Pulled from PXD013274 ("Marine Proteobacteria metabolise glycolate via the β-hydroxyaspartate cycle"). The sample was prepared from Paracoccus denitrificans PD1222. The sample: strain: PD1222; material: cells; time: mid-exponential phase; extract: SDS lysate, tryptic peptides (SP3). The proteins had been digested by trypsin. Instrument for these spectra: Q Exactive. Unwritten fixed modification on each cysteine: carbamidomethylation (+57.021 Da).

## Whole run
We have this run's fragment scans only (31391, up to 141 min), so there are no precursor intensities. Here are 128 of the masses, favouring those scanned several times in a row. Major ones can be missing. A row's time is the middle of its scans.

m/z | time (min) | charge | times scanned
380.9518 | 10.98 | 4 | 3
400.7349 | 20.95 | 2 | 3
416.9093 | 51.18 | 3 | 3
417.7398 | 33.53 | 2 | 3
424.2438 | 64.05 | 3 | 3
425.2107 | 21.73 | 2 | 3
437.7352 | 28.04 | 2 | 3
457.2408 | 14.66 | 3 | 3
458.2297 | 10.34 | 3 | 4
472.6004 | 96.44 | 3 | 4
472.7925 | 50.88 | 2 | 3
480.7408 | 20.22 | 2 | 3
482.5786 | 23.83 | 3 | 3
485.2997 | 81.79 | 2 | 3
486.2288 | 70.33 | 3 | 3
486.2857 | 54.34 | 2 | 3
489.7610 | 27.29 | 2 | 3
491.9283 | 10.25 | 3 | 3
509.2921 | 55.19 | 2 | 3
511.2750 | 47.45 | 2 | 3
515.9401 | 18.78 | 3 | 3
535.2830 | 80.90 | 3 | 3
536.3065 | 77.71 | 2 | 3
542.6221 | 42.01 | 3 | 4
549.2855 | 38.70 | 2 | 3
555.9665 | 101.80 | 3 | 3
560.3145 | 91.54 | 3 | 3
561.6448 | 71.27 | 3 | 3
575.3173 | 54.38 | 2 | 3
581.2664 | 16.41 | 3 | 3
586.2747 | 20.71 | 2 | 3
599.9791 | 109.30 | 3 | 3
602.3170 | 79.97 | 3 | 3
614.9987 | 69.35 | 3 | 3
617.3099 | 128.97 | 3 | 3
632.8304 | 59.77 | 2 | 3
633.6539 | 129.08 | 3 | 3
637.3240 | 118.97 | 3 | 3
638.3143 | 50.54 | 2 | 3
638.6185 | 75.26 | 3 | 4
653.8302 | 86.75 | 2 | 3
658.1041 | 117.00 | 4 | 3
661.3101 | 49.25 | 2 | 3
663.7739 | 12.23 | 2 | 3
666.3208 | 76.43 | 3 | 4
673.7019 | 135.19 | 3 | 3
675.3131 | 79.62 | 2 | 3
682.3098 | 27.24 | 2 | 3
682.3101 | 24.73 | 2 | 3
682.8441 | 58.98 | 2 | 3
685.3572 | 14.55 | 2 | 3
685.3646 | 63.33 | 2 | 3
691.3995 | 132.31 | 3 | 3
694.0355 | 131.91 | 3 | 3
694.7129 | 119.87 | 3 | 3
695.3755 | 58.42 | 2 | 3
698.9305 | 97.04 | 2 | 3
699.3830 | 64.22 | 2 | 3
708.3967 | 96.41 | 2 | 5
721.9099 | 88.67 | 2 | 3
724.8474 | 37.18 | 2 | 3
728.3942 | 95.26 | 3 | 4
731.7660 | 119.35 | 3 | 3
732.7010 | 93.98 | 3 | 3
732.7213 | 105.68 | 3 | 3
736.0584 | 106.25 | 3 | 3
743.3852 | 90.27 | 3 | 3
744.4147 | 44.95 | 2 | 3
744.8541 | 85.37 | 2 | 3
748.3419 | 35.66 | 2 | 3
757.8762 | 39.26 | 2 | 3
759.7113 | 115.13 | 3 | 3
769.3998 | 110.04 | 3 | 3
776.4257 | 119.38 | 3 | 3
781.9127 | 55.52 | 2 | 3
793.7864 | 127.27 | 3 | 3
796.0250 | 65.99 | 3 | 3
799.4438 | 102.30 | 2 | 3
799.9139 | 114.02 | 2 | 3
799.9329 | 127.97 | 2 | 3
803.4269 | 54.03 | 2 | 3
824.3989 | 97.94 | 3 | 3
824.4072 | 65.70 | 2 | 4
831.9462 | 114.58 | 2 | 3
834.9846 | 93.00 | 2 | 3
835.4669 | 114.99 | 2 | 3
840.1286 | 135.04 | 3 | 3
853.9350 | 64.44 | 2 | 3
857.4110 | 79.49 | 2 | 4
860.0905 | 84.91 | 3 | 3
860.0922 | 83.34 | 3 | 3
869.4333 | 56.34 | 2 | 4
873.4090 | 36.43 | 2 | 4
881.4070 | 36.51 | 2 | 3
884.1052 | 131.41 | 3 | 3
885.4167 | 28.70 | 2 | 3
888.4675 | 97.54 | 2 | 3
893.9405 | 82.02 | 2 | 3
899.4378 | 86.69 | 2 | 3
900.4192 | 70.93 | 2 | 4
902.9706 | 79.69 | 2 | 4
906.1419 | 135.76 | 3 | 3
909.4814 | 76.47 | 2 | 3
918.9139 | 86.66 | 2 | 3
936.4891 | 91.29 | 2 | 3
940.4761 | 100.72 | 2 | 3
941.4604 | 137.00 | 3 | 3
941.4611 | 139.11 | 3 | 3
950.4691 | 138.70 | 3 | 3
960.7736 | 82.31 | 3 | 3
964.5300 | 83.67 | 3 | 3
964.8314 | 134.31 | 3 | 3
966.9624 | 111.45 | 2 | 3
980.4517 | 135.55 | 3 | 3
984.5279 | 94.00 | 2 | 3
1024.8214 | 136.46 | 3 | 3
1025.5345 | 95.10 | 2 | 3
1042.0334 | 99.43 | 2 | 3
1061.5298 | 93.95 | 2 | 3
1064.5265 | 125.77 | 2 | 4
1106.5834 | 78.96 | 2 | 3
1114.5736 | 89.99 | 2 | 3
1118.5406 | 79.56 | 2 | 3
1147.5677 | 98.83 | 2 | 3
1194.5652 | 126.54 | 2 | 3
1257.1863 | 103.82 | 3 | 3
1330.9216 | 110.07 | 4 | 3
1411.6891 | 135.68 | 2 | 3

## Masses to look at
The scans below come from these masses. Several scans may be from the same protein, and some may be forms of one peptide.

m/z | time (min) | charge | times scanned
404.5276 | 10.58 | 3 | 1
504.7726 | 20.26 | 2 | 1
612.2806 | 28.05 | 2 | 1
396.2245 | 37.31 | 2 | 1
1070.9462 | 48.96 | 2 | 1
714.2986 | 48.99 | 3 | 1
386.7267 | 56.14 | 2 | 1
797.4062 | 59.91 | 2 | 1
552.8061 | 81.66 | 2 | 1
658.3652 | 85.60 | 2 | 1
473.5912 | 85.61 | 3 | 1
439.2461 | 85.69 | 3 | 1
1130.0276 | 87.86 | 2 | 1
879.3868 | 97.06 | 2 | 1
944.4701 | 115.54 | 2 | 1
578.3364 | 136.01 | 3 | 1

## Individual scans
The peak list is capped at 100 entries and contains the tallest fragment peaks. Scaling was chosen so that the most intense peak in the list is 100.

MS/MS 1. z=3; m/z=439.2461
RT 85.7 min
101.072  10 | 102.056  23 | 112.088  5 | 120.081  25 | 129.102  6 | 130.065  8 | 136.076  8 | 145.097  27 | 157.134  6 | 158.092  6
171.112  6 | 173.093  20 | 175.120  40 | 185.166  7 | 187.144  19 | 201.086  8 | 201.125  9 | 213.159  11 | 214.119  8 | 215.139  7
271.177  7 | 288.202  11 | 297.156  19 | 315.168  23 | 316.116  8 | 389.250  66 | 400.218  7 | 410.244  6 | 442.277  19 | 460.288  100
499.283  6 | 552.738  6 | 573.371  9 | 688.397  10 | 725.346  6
ID: VNTLAEDLATLR, almost certain
Source protein: Imelysin-like domain-containing protein (Pden_1736, A1B2T9)
Peaks accounted for: 460.288 -> y4 | 389.250 -> y3 | 175.120 -> y1 | 145.097 -> internal AT-CO | 102.056 -> E immonium | 315.168 -> b3 | 173.093 -> internal AT | 187.144 -> internal TL-CO | 297.156 -> b3-H2O | 442.277 -> y4-H2O | 288.202 -> y2 | 688.397 -> y6 | 573.371 -> y5 | 214.119 -> b2 | 316.116 -> internal AED | 201.086 -> internal AE | 400.218 -> y7-H2O^2 | 215.139 -> internal TL | 271.177 -> y2-NH3 | 410.244 -> b4-H2O | 725.346 -> b7-H2O | 158.092 -> y1-NH3 | 499.283 -> b5 | 112.088 -> R-NH3 immonium

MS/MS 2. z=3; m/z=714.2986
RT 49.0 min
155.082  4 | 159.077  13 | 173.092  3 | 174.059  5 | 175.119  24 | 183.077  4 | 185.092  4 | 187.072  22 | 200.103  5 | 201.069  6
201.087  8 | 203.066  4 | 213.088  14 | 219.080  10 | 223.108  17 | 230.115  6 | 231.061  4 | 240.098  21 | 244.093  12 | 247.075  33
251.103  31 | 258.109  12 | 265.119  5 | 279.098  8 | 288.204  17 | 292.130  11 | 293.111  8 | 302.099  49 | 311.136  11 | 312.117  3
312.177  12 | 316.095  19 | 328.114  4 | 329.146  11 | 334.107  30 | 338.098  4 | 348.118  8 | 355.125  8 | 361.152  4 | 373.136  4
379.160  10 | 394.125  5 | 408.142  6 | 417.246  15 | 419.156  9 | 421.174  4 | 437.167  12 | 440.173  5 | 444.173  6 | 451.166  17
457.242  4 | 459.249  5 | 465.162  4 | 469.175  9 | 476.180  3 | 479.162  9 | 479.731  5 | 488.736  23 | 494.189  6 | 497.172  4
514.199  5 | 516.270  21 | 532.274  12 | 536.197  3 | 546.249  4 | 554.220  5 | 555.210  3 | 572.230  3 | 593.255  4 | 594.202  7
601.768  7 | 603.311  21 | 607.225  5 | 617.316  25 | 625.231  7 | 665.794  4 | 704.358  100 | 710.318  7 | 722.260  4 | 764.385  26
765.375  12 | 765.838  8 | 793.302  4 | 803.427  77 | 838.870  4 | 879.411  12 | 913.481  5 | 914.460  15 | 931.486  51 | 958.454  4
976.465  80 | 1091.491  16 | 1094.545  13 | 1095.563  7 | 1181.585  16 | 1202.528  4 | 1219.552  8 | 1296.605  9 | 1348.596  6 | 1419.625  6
ID: ADDYEQAEQDPDFTGFHR, almost certain
Source protein: Imelysin-like domain-containing protein (Pden_1736, A1B2T9)
Peaks accounted for: 976.465 -> y8 | 302.099 -> b3 | 764.385 -> y6 | 617.316 -> y5 | 175.119 -> y1 | 488.736 -> y8^2 | 187.072 -> b2 | 516.270 -> y4 | 1091.491 -> y9 | 159.077 -> a2 | 437.167 -> a4 | 312.177 -> y2 | 879.411 -> y7 | 329.146 -> internal EQA | 311.136 -> internal EQA-H2O | 1219.552 -> y10 | 355.125 -> internal EQD-H2O | 765.838 -> y13-NH3^2 | 710.318 -> y12^2 | 601.768 -> y10-NH3^2 | 594.202 -> b5 | 1419.625 -> y12 | 1348.596 -> y11 | 444.173 -> internal AEQD | 408.142 -> internal DYE | 459.249 -> y3 | 479.731 -> y8-H2O^2 | 394.125 -> internal DDY | 421.174 -> internal YEQ | 665.794 -> y11-H2O^2 | 465.162 -> b4 | 1202.528 -> y10-NH3 | 373.136 -> internal EQD | 838.870 -> y14^2 | 958.454 -> y8-H2O | 722.260 -> b6 | 328.114 -> internal DPD | 546.249 -> y9^2 | 793.302 -> b7 | 536.197 -> internal DYEQ

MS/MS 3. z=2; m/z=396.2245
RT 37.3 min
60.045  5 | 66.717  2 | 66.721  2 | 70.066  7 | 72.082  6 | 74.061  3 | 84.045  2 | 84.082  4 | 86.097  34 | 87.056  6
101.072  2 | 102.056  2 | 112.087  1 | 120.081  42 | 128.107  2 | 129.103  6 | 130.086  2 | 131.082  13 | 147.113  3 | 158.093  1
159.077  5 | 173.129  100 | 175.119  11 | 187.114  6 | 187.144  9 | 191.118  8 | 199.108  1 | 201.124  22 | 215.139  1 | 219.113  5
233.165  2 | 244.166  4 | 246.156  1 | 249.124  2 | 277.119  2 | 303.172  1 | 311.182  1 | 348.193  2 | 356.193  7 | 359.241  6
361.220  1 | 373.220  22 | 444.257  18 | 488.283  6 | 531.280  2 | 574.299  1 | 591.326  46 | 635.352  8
ID: SLFAPTR, almost certain
Source protein: Imelysin-like domain-containing protein (Pden_1736, A1B2T9)
Peaks accounted for: 173.129 -> a2 | 591.326 -> y5 | 120.081 -> F immonium | 86.097 -> L/I immonium | 201.124 -> b2 | 373.220 -> y3 | 444.257 -> y4 | 175.119 -> y1 | 191.118 -> internal FA-CO | 356.193 -> y3-NH3 | 70.066 -> P immonium | 60.045 -> a1 | 219.113 -> internal FA | 74.061 -> T immonium | 348.193 -> b3 | 199.108 -> internal PT | 158.093 -> y1-NH3 | 574.299 -> y5-NH3 | 112.087 -> R-NH3 immonium

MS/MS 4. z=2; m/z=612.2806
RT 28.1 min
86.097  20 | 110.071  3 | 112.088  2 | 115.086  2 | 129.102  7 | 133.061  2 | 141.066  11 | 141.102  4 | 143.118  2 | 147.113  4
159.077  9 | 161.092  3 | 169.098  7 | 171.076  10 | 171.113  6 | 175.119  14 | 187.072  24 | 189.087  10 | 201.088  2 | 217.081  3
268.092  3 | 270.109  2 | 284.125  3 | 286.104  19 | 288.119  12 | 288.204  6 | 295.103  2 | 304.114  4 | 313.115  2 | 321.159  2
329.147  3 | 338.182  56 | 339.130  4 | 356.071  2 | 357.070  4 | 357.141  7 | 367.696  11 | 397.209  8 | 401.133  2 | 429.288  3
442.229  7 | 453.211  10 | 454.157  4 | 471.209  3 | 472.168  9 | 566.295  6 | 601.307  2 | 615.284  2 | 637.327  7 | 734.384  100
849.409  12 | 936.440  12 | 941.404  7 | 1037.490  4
ID: ADTSDPAIDYR, almost certain
Source protein: Methyltransferase type 11 (Pden_3351, A1B7D0)
Peaks accounted for: 734.384 -> y6 | 338.182 -> y2 | 187.072 -> b2 | 86.097 -> L/I immonium | 286.104 -> internal DTS-H2O | 175.119 -> y1 | 849.409 -> y7 | 936.440 -> y8 | 288.119 -> b3 | 367.696 -> y6^2 | 453.211 -> y3 | 189.087 -> internal TS | 171.076 -> internal TS-H2O | 159.077 -> a2 | 472.168 -> b5-H2O | 397.209 -> internal DPAI | 637.327 -> y5 | 169.098 -> internal PA | 357.141 -> b4-H2O | 566.295 -> y4 | 304.114 -> internal DTS | 141.102 -> internal PA-CO | 1037.490 -> y9 | 161.092 -> internal TS-CO | 217.081 -> internal DT | 284.125 -> internal DPA | 270.109 -> b3-H2O | 112.088 -> R-NH3 immonium | 321.159 -> y2-NH3

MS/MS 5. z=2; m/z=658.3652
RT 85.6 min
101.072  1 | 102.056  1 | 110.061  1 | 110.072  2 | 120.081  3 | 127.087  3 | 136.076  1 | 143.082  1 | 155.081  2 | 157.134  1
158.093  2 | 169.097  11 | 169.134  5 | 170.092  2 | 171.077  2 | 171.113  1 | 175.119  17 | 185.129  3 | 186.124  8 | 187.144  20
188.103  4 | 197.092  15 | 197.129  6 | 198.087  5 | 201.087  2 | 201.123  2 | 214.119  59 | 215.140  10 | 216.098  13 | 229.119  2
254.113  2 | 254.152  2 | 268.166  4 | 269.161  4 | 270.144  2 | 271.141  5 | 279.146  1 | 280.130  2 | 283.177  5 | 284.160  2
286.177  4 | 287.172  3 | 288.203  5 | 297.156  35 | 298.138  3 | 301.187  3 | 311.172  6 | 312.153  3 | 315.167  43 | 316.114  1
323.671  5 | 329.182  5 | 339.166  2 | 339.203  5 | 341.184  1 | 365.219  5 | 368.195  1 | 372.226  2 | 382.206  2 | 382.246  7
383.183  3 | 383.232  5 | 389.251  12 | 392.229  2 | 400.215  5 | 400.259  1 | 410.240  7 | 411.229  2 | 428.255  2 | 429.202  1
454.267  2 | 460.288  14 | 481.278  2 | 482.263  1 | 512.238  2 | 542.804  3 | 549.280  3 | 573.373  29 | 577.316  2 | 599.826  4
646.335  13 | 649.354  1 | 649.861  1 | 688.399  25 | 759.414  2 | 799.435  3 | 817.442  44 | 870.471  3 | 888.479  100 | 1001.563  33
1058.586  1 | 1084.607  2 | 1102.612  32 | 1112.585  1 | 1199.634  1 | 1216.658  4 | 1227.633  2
Same neutral mass as scan 1, in a different charge state and at about the same time. Recurring here: that scan's b2, b3, y1, y2, y3, y4, y5 and y6.
ID: VNTLAEDLATLR, almost certain
Source protein: Imelysin-like domain-containing protein (Pden_1736, A1B2T9)
Peaks accounted for: 888.479 -> y8 | 214.119 -> b2 | 817.442 -> y7 | 315.167 -> b3 | 297.156 -> b3-H2O | 1001.563 -> y9 | 1102.612 -> y10 | 573.373 -> y5 | 688.399 -> y6 | 187.144 -> internal TL-CO | 175.119 -> y1 | 197.092 -> b2-NH3 | 460.288 -> y4 | 216.098 -> internal NT | 389.251 -> y3 | 215.140 -> internal TL | 186.124 -> a2 | 410.240 -> b4-H2O | 311.172 -> internal NTL-H2O | 197.129 -> internal TL-H2O | 288.203 -> y2 | 198.087 -> internal NT-H2O | 400.215 -> y7-H2O^2 | 329.182 -> internal NTL | 188.103 -> internal NT-CO | 268.166 -> internal TLA-H2O | 599.826 -> y11-H2O^2 | 1216.658 -> y11 | 286.177 -> internal TLA | 542.804 -> y10-H2O^2 | 287.172 -> a3 | 799.435 -> y7-H2O | 185.129 -> internal LA | 870.471 -> y8-H2O | 298.138 -> b3-NH3 | 201.123 -> internal DL-CO | 201.087 -> internal AE | 428.255 -> b4 | 1084.607 -> y10-H2O | 481.278 -> b5-H2O | 158.093 -> y1-NH3 | 229.119 -> internal DL | 372.226 -> y3-NH3 | 316.114 -> internal AED | 1199.634 -> y11-NH3 | 649.861 -> precursor-H2O^2+i | 482.263 -> b5-NH3 | 102.056 -> E immonium | 649.354 -> precursor-H2O^2 | 157.134 -> internal LA-CO

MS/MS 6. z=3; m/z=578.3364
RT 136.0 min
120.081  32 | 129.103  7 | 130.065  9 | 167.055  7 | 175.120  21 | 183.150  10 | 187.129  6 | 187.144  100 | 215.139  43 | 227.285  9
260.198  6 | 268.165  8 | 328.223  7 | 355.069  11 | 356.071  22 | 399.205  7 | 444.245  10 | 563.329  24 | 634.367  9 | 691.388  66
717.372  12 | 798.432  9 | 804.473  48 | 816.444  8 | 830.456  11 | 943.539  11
ID: TLATTLNTLIGAGFALR, highly likely
Source protein: Methyltransferase type 11 (Pden_3351, A1B7D0)
Peaks accounted for: 187.144 -> a2 | 691.388 -> y7 | 804.473 -> y8 | 215.139 -> b2 | 120.081 -> F immonium | 563.329 -> y5 | 175.120 -> y1 | 634.367 -> y6 | 798.432 -> b8-H2O | 268.165 -> b3-H2O | 816.444 -> b8 | 328.223 -> internal TLI

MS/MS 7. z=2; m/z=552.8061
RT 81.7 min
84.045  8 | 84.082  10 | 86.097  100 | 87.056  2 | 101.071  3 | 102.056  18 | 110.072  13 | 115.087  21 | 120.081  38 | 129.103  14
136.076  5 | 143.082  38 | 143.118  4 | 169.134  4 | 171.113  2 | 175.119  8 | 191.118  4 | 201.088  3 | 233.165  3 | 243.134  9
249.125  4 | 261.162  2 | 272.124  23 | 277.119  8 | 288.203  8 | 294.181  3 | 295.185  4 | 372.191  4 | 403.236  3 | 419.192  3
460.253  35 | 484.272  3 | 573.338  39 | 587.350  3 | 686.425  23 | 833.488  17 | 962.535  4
ID: AAEFLIGDRL, almost certain
Source protein: YcjX family protein (Pden_0639, A1AZQ7)
Peaks accounted for: 86.097 -> L/I immonium | 573.338 -> y5 | 143.082 -> b2 | 120.081 -> F immonium | 460.253 -> y4 | 272.124 -> b3 | 686.425 -> y6 | 115.087 -> a2 | 102.056 -> E immonium | 833.488 -> y7 | 84.045 -> E-H2O immonium | 288.203 -> y2 | 277.119 -> internal EF | 249.125 -> internal EF-CO | 143.118 -> internal IG-CO | 962.535 -> y8 | 419.192 -> b4 | 201.088 -> internal AE | 403.236 -> y3 | 233.165 -> internal FL-CO | 261.162 -> internal FL | 171.113 -> internal IG

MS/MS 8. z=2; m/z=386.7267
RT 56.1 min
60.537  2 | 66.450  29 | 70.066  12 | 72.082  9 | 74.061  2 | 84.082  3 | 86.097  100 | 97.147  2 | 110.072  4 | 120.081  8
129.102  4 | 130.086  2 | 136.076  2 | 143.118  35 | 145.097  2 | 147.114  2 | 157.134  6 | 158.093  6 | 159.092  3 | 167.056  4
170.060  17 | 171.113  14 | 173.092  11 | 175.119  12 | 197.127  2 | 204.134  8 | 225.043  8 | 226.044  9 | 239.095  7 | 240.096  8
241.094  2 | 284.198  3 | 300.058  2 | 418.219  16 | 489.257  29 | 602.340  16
ID: GLIAGWR, highly likely
Source protein: YcjX family protein (Pden_0639, A1AZQ7)
Peaks accounted for: 86.097 -> L/I immonium | 143.118 -> a2 | 489.257 -> y4 | 602.340 -> y5 | 418.219 -> y3 | 171.113 -> b2 | 175.119 -> y1 | 158.093 -> y1-NH3 | 284.198 -> b3 | 159.092 -> W immonium

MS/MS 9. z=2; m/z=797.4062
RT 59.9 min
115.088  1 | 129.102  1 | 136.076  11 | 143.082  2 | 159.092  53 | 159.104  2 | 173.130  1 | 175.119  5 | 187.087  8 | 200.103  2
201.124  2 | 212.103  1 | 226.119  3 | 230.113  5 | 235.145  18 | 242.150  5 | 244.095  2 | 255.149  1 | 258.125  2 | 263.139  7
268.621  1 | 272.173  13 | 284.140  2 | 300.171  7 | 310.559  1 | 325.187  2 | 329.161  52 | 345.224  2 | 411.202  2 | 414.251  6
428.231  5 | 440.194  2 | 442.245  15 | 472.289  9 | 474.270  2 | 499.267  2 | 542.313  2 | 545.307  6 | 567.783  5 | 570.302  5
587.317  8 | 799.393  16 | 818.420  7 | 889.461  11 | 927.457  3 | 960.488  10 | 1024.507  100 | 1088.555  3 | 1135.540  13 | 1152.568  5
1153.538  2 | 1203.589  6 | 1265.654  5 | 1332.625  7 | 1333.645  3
ID: AAWLQPQPDDTVPR, almost certain
Source protein: YcjX family protein (Pden_0639, A1AZQ7)
Peaks accounted for: 1024.507 -> y9 | 159.092 -> W immonium | 329.161 -> b3 | 799.393 -> y7 | 442.245 -> b4 | 1135.540 -> y10-NH3 | 272.173 -> y2 | 472.289 -> y4 | 587.317 -> y5 | 300.171 -> internal WL | 414.251 -> a4 | 567.783 -> y10-H2O^2 | 570.302 -> b5 | 1265.654 -> y11 | 1152.568 -> y10 | 175.119 -> y1 | 428.231 -> internal WLQ | 242.150 -> internal LQ | 226.119 -> internal QP | 927.457 -> y8 | 201.124 -> internal TV | 143.082 -> b2 | 258.125 -> internal AW | 499.267 -> internal AWLQ | 542.313 -> a5 | 255.149 -> y2-NH3 | 115.088 -> a2 | 173.130 -> internal TV-CO
Likely interfering peptide: YVEDQAACIAEAVR (2+), giving 263.139 -> b2 | 345.224 -> y3 | 474.270 -> y4 | 545.307 -> y5 | 818.420 -> y7 | 889.461 -> y8 | 960.488 -> y9 | 1088.555 -> y10 | 1332.625 -> y12

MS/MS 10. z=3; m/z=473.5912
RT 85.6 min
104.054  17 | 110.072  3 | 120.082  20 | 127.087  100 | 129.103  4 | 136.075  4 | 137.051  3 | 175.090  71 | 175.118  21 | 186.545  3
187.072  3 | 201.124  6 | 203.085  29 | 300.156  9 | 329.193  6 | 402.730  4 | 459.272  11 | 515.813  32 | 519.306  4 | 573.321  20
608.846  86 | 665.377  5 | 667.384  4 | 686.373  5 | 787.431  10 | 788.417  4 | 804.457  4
ID: AMADILTAFRPGR, almost certain
Source protein: YcjX family protein (Pden_0639, A1AZQ7)
Peaks accounted for: 608.846 -> y11^2 | 175.090 -> a2 | 515.813 -> y9^2 | 203.085 -> b2 | 175.118 -> y1 | 573.321 -> y10^2 | 120.082 -> F immonium | 104.054 -> M immonium | 459.272 -> y8^2 | 787.431 -> y7-NH3 | 300.156 -> internal ADI | 329.193 -> y3 | 686.373 -> y6-NH3 | 402.730 -> y7^2 | 804.457 -> y7 | 187.072 -> internal AD

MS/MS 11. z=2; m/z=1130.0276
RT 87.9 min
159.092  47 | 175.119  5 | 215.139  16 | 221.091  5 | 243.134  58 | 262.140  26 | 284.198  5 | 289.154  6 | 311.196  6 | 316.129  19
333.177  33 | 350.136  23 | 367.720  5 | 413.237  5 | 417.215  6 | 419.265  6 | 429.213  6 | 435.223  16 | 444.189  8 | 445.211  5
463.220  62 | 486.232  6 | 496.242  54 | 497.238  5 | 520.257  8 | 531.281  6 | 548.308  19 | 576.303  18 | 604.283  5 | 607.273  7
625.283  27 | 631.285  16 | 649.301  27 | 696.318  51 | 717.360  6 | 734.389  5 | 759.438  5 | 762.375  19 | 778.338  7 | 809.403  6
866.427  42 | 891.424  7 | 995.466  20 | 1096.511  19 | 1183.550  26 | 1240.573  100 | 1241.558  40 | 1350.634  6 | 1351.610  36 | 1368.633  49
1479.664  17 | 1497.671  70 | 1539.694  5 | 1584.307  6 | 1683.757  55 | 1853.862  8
ID: IEYGLWEQGSTEGLAEYADK, almost certain
Source protein: Imelysin-like domain-containing protein (Pden_1736, A1B2T9)
Peaks accounted for: 1240.573 -> y12 | 1497.671 -> y14 | 463.220 -> b4 | 243.134 -> b2 | 1683.757 -> y15 | 496.242 -> y4 | 696.318 -> y6 | 1368.633 -> y13 | 159.092 -> W immonium | 866.427 -> y8 | 1351.610 -> y13-NH3 | 333.177 -> y3 | 625.283 -> y5 | 1183.550 -> y11 | 262.140 -> y2 | 350.136 -> internal EYG | 995.466 -> y9 | 1096.511 -> y10 | 316.129 -> internal WE | 548.308 -> a5 | 762.375 -> b6 | 576.303 -> b5 | 1479.664 -> y14-H2O | 435.223 -> a4 | 215.139 -> a2 | 520.257 -> internal YGLW | 444.189 -> internal WEQ | 1853.862 -> y17 | 891.424 -> b7 | 607.273 -> y5-H2O | 429.213 -> internal LWE | 486.232 -> internal GLWE | 809.403 -> y7 | 445.211 -> b4-H2O | 734.389 -> a6 | 221.091 -> internal YG

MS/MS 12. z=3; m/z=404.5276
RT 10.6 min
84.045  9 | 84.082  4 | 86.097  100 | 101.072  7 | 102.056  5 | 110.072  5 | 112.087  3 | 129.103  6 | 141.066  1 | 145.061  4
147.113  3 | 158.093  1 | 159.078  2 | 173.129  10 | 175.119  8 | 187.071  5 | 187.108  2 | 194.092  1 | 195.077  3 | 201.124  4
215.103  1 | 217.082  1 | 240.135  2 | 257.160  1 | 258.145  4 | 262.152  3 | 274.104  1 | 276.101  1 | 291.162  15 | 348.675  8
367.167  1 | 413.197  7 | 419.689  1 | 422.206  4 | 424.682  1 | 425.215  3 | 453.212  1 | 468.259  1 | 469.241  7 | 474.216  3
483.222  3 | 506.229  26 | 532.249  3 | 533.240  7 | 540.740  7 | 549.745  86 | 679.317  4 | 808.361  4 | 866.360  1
ID: ISGEEDRYSR, almost certain
Source protein: Imelysin-like domain-containing protein (Pden_1736, A1B2T9)
Peaks accounted for: 86.097 -> L/I immonium | 549.745 -> y9^2 | 506.229 -> y8^2 | 291.162 -> y4^2 | 173.129 -> a2 | 84.045 -> E-H2O immonium | 348.675 -> y5^2 | 175.119 -> y1 | 413.197 -> y6^2 | 540.740 -> y9-H2O^2 | 102.056 -> E immonium | 187.071 -> internal GE | 201.124 -> b2 | 258.145 -> b3 | 145.061 -> internal SG | 808.361 -> y6-NH3 | 679.317 -> y5-NH3 | 112.087 -> R-NH3 immonium | 262.152 -> y2 | 425.215 -> y3 | 159.078 -> internal GE-CO | 240.135 -> b3-H2O | 274.104 -> internal SGE | 158.093 -> y1-NH3

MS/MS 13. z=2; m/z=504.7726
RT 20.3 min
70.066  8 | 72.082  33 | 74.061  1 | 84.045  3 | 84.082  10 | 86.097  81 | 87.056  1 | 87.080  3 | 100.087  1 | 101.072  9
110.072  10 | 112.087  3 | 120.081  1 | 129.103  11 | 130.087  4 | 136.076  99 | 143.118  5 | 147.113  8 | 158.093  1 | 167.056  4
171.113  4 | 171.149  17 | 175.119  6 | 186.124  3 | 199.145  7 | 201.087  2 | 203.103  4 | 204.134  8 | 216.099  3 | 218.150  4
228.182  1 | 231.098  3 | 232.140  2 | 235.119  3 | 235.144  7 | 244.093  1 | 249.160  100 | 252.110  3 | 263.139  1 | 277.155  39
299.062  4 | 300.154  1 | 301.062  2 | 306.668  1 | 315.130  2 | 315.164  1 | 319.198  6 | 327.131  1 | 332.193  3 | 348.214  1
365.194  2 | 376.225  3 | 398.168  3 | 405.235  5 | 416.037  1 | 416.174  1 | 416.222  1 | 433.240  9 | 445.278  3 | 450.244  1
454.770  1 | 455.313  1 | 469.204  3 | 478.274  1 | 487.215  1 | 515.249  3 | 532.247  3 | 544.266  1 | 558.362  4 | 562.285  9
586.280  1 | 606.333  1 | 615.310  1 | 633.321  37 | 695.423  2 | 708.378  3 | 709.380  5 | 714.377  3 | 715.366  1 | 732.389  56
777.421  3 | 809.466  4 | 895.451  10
ID: LYVAENTAK, almost certain
Source protein: Imelysin-like domain-containing protein (Pden_1736, A1B2T9)
Peaks accounted for: 249.160 -> a2 | 136.076 -> Y immonium | 86.097 -> L/I immonium | 732.389 -> y7 | 277.155 -> b2 | 633.321 -> y6 | 72.082 -> V immonium | 129.103 -> y1-H2O | 895.451 -> y8 | 84.082 -> K-NH3 immonium | 562.285 -> y5 | 433.240 -> y4 | 147.113 -> y1 | 235.144 -> internal YV-CO | 319.198 -> y3 | 143.118 -> internal VA-CO | 218.150 -> y2 | 171.113 -> internal VA | 130.087 -> y1-NH3 | 714.377 -> y7-H2O | 84.045 -> E-H2O immonium | 216.099 -> internal NT | 376.225 -> b3 | 315.130 -> internal AEN | 201.087 -> internal AE | 715.366 -> y7-NH3 | 74.061 -> T immonium | 263.139 -> internal YV | 87.056 -> N immonium | 615.310 -> y6-H2O | 300.154 -> internal VAE | 244.093 -> internal EN

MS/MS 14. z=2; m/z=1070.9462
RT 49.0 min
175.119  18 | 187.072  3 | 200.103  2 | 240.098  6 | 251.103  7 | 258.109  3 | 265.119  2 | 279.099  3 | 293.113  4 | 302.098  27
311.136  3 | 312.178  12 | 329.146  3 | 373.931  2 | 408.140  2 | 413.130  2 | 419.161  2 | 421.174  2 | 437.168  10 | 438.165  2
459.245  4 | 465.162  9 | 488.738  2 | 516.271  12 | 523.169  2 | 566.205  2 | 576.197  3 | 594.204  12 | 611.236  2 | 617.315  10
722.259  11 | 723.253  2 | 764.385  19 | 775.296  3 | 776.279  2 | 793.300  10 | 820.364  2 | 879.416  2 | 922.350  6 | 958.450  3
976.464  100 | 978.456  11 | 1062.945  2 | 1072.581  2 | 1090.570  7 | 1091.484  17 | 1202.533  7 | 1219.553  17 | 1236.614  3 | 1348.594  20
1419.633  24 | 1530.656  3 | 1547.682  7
Same neutral mass as scan 2, in a different charge state and at about the same time. Recurring here: that scan's y5, y6, y7, y8, y9, y10, y11 and y12.
ID: ADDYEQAEQDPDFTGFHR, almost certain
Source protein: Imelysin-like domain-containing protein (Pden_1736, A1B2T9)
Peaks accounted for: 976.464 -> y8 | 302.098 -> b3 | 1419.633 -> y12 | 1348.594 -> y11 | 764.385 -> y6 | 175.119 -> y1 | 1091.484 -> y9 | 1219.553 -> y10 | 594.204 -> b5 | 516.271 -> y4 | 312.178 -> y2 | 722.259 -> b6 | 793.300 -> b7 | 617.315 -> y5 | 437.168 -> a4 | 465.162 -> b4 | 1547.682 -> y13 | 251.103 -> internal DY-CO | 1202.533 -> y10-NH3 | 240.098 -> internal EQ-H2O | 922.350 -> b8 | 293.113 -> internal YE | 459.245 -> y3 | 329.146 -> internal EQA | 1530.656 -> y13-NH3 | 576.197 -> b5-H2O | 279.099 -> internal DY | 258.109 -> internal EQ | 958.450 -> y8-H2O | 311.136 -> internal EQA-H2O | 775.296 -> b7-H2O | 187.072 -> b2 | 408.140 -> internal DYE | 776.279 -> b7-NH3 | 200.103 -> internal QA | 421.174 -> internal YEQ | 879.416 -> y7 | 523.169 -> internal DDYE | 265.119 -> internal YE-CO

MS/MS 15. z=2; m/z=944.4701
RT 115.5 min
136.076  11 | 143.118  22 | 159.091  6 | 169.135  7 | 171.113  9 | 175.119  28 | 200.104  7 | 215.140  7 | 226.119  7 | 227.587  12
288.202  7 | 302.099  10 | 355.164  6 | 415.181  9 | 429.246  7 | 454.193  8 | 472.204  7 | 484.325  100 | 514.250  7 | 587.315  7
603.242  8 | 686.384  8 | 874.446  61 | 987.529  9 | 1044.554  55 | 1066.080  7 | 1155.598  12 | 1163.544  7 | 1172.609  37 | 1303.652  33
ID: GIADDLMQGLGMSDPVIR, almost certain
Source protein: YcjX family protein (Pden_0639, A1AZQ7)
Peaks accounted for: 484.325 -> y4 | 874.446 -> y8 | 1044.554 -> y10 | 1172.609 -> y11 | 1303.652 -> y12 | 175.119 -> y1 | 143.118 -> a2 | 302.099 -> internal ADD | 987.529 -> y9 | 171.113 -> b2 | 415.181 -> internal IADD | 686.384 -> y6 | 454.193 -> b5-H2O | 472.204 -> b5 | 288.202 -> y2

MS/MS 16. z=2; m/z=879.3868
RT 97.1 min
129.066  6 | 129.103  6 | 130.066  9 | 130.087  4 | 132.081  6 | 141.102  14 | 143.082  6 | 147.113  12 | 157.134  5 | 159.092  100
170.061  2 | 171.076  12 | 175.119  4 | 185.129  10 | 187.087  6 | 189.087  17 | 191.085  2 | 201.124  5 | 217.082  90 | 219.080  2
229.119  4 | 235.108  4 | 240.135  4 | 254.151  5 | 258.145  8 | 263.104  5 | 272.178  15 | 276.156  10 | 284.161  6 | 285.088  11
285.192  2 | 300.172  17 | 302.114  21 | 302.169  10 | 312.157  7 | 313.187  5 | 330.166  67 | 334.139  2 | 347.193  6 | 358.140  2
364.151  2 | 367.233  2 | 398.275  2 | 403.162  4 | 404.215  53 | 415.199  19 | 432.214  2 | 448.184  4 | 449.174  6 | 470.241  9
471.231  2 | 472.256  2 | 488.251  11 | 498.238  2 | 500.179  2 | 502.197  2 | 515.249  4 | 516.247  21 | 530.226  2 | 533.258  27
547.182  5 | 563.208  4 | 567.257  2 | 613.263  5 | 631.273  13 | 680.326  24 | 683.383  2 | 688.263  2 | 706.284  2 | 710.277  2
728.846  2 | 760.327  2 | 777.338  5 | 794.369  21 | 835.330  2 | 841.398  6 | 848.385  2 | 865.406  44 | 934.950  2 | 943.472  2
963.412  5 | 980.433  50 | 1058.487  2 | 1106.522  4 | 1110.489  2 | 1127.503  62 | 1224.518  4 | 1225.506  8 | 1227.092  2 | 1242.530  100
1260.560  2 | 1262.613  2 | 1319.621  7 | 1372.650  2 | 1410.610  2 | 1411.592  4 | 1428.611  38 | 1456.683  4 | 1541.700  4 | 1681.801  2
ID: TDLWDFDANFEGAEK, almost certain
Source protein: Imelysin-like domain-containing protein (Pden_1736, A1B2T9)
Peaks accounted for: 1242.530 -> y11 | 159.092 -> W immonium | 217.082 -> b2 | 330.166 -> b3 | 1127.503 -> y10 | 404.215 -> y4 | 980.433 -> y9 | 865.406 -> y8 | 1428.611 -> y12 | 533.258 -> y5 | 680.326 -> y6 | 794.369 -> y7 | 516.247 -> b4 | 302.114 -> internal WD | 415.199 -> internal DLW | 300.172 -> internal LW | 189.087 -> a2 | 272.178 -> internal LW-CO | 631.273 -> b5 | 147.113 -> y1 | 488.251 -> a4 | 302.169 -> a3 | 276.156 -> y2 | 258.145 -> y2-H2O | 312.157 -> b3-H2O | 129.103 -> y1-H2O | 347.193 -> y3 | 129.066 -> internal GA | 263.104 -> internal DF | 777.338 -> y7-NH3 | 963.412 -> y9-NH3 | 613.263 -> b5-H2O | 201.124 -> internal DL-CO | 235.108 -> internal DF-CO | 515.249 -> y5-H2O | 1541.700 -> y13 | 1411.592 -> b12 | 448.184 -> internal FDAN | 1224.518 -> y11-H2O | 229.119 -> internal DL | 130.087 -> y1-NH3 | 848.385 -> y8-NH3 | 530.226 -> internal DLWD | 498.238 -> b4-H2O | 334.139 -> internal FDA | 1410.610 -> y12-H2O | 760.327 -> b6-H2O

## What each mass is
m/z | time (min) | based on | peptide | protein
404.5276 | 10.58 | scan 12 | ISGEEDRYSR | Imelysin-like domain-containing protein (A1B2T9)
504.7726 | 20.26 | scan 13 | LYVAENTAK | Imelysin-like domain-containing protein (A1B2T9)
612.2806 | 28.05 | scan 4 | ADTSDPAIDYR | Methyltransferase type 11 (A1B7D0)
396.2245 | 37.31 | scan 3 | SLFAPTR | Imelysin-like domain-containing protein (A1B2T9)
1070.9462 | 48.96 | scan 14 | ADDYEQAEQDPDFTGFHR | Imelysin-like domain-containing protein (A1B2T9)
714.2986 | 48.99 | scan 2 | ADDYEQAEQDPDFTGFHR | Imelysin-like domain-containing protein (A1B2T9)
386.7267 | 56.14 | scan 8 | GLIAGWR | YcjX family protein (A1AZQ7)
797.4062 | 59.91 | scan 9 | AAWLQPQPDDTVPR | YcjX family protein (A1AZQ7)
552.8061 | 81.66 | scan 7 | AAEFLIGDRL | YcjX family protein (A1AZQ7)
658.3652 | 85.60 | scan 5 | VNTLAEDLATLR | Imelysin-like domain-containing protein (A1B2T9)
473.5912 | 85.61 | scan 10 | AMADILTAFRPGR | YcjX family protein (A1AZQ7)
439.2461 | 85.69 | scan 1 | VNTLAEDLATLR | Imelysin-like domain-containing protein (A1B2T9)
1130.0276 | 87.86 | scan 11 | IEYGLWEQGSTEGLAEYADK | Imelysin-like domain-containing protein (A1B2T9)
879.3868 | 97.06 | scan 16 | TDLWDFDANFEGAEK | Imelysin-like domain-containing protein (A1B2T9)
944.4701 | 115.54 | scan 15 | GIADDLMQGLGMSDPVIR | YcjX family protein (A1AZQ7)
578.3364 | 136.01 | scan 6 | TLATTLNTLIGAGFALR | Methyltransferase type 11 (A1B7D0)

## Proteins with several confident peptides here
- Scans 1, 2, 3, 5, 11, 12, 13, 14 and 16: 7 peptides of Imelysin-like domain-containing protein (Pden_1736, A1B2T9). These scans cover residues 40-48, 70-76, 100-137, 175-199 and 258-269 of its 275 residues.
- Scans 4 and 6: 2 peptides of Methyltransferase type 11 (Pden_3351, A1B7D0). These scans cover residues 97-107 and 206-222 of its 257 residues.
- Scans 7, 8, 9, 10 and 15: 5 peptides of YcjX family protein (Pden_0639, A1AZQ7). These scans cover residues 2-19, 60-73, 110-116, 286-298 and 446-455 of its 455 residues.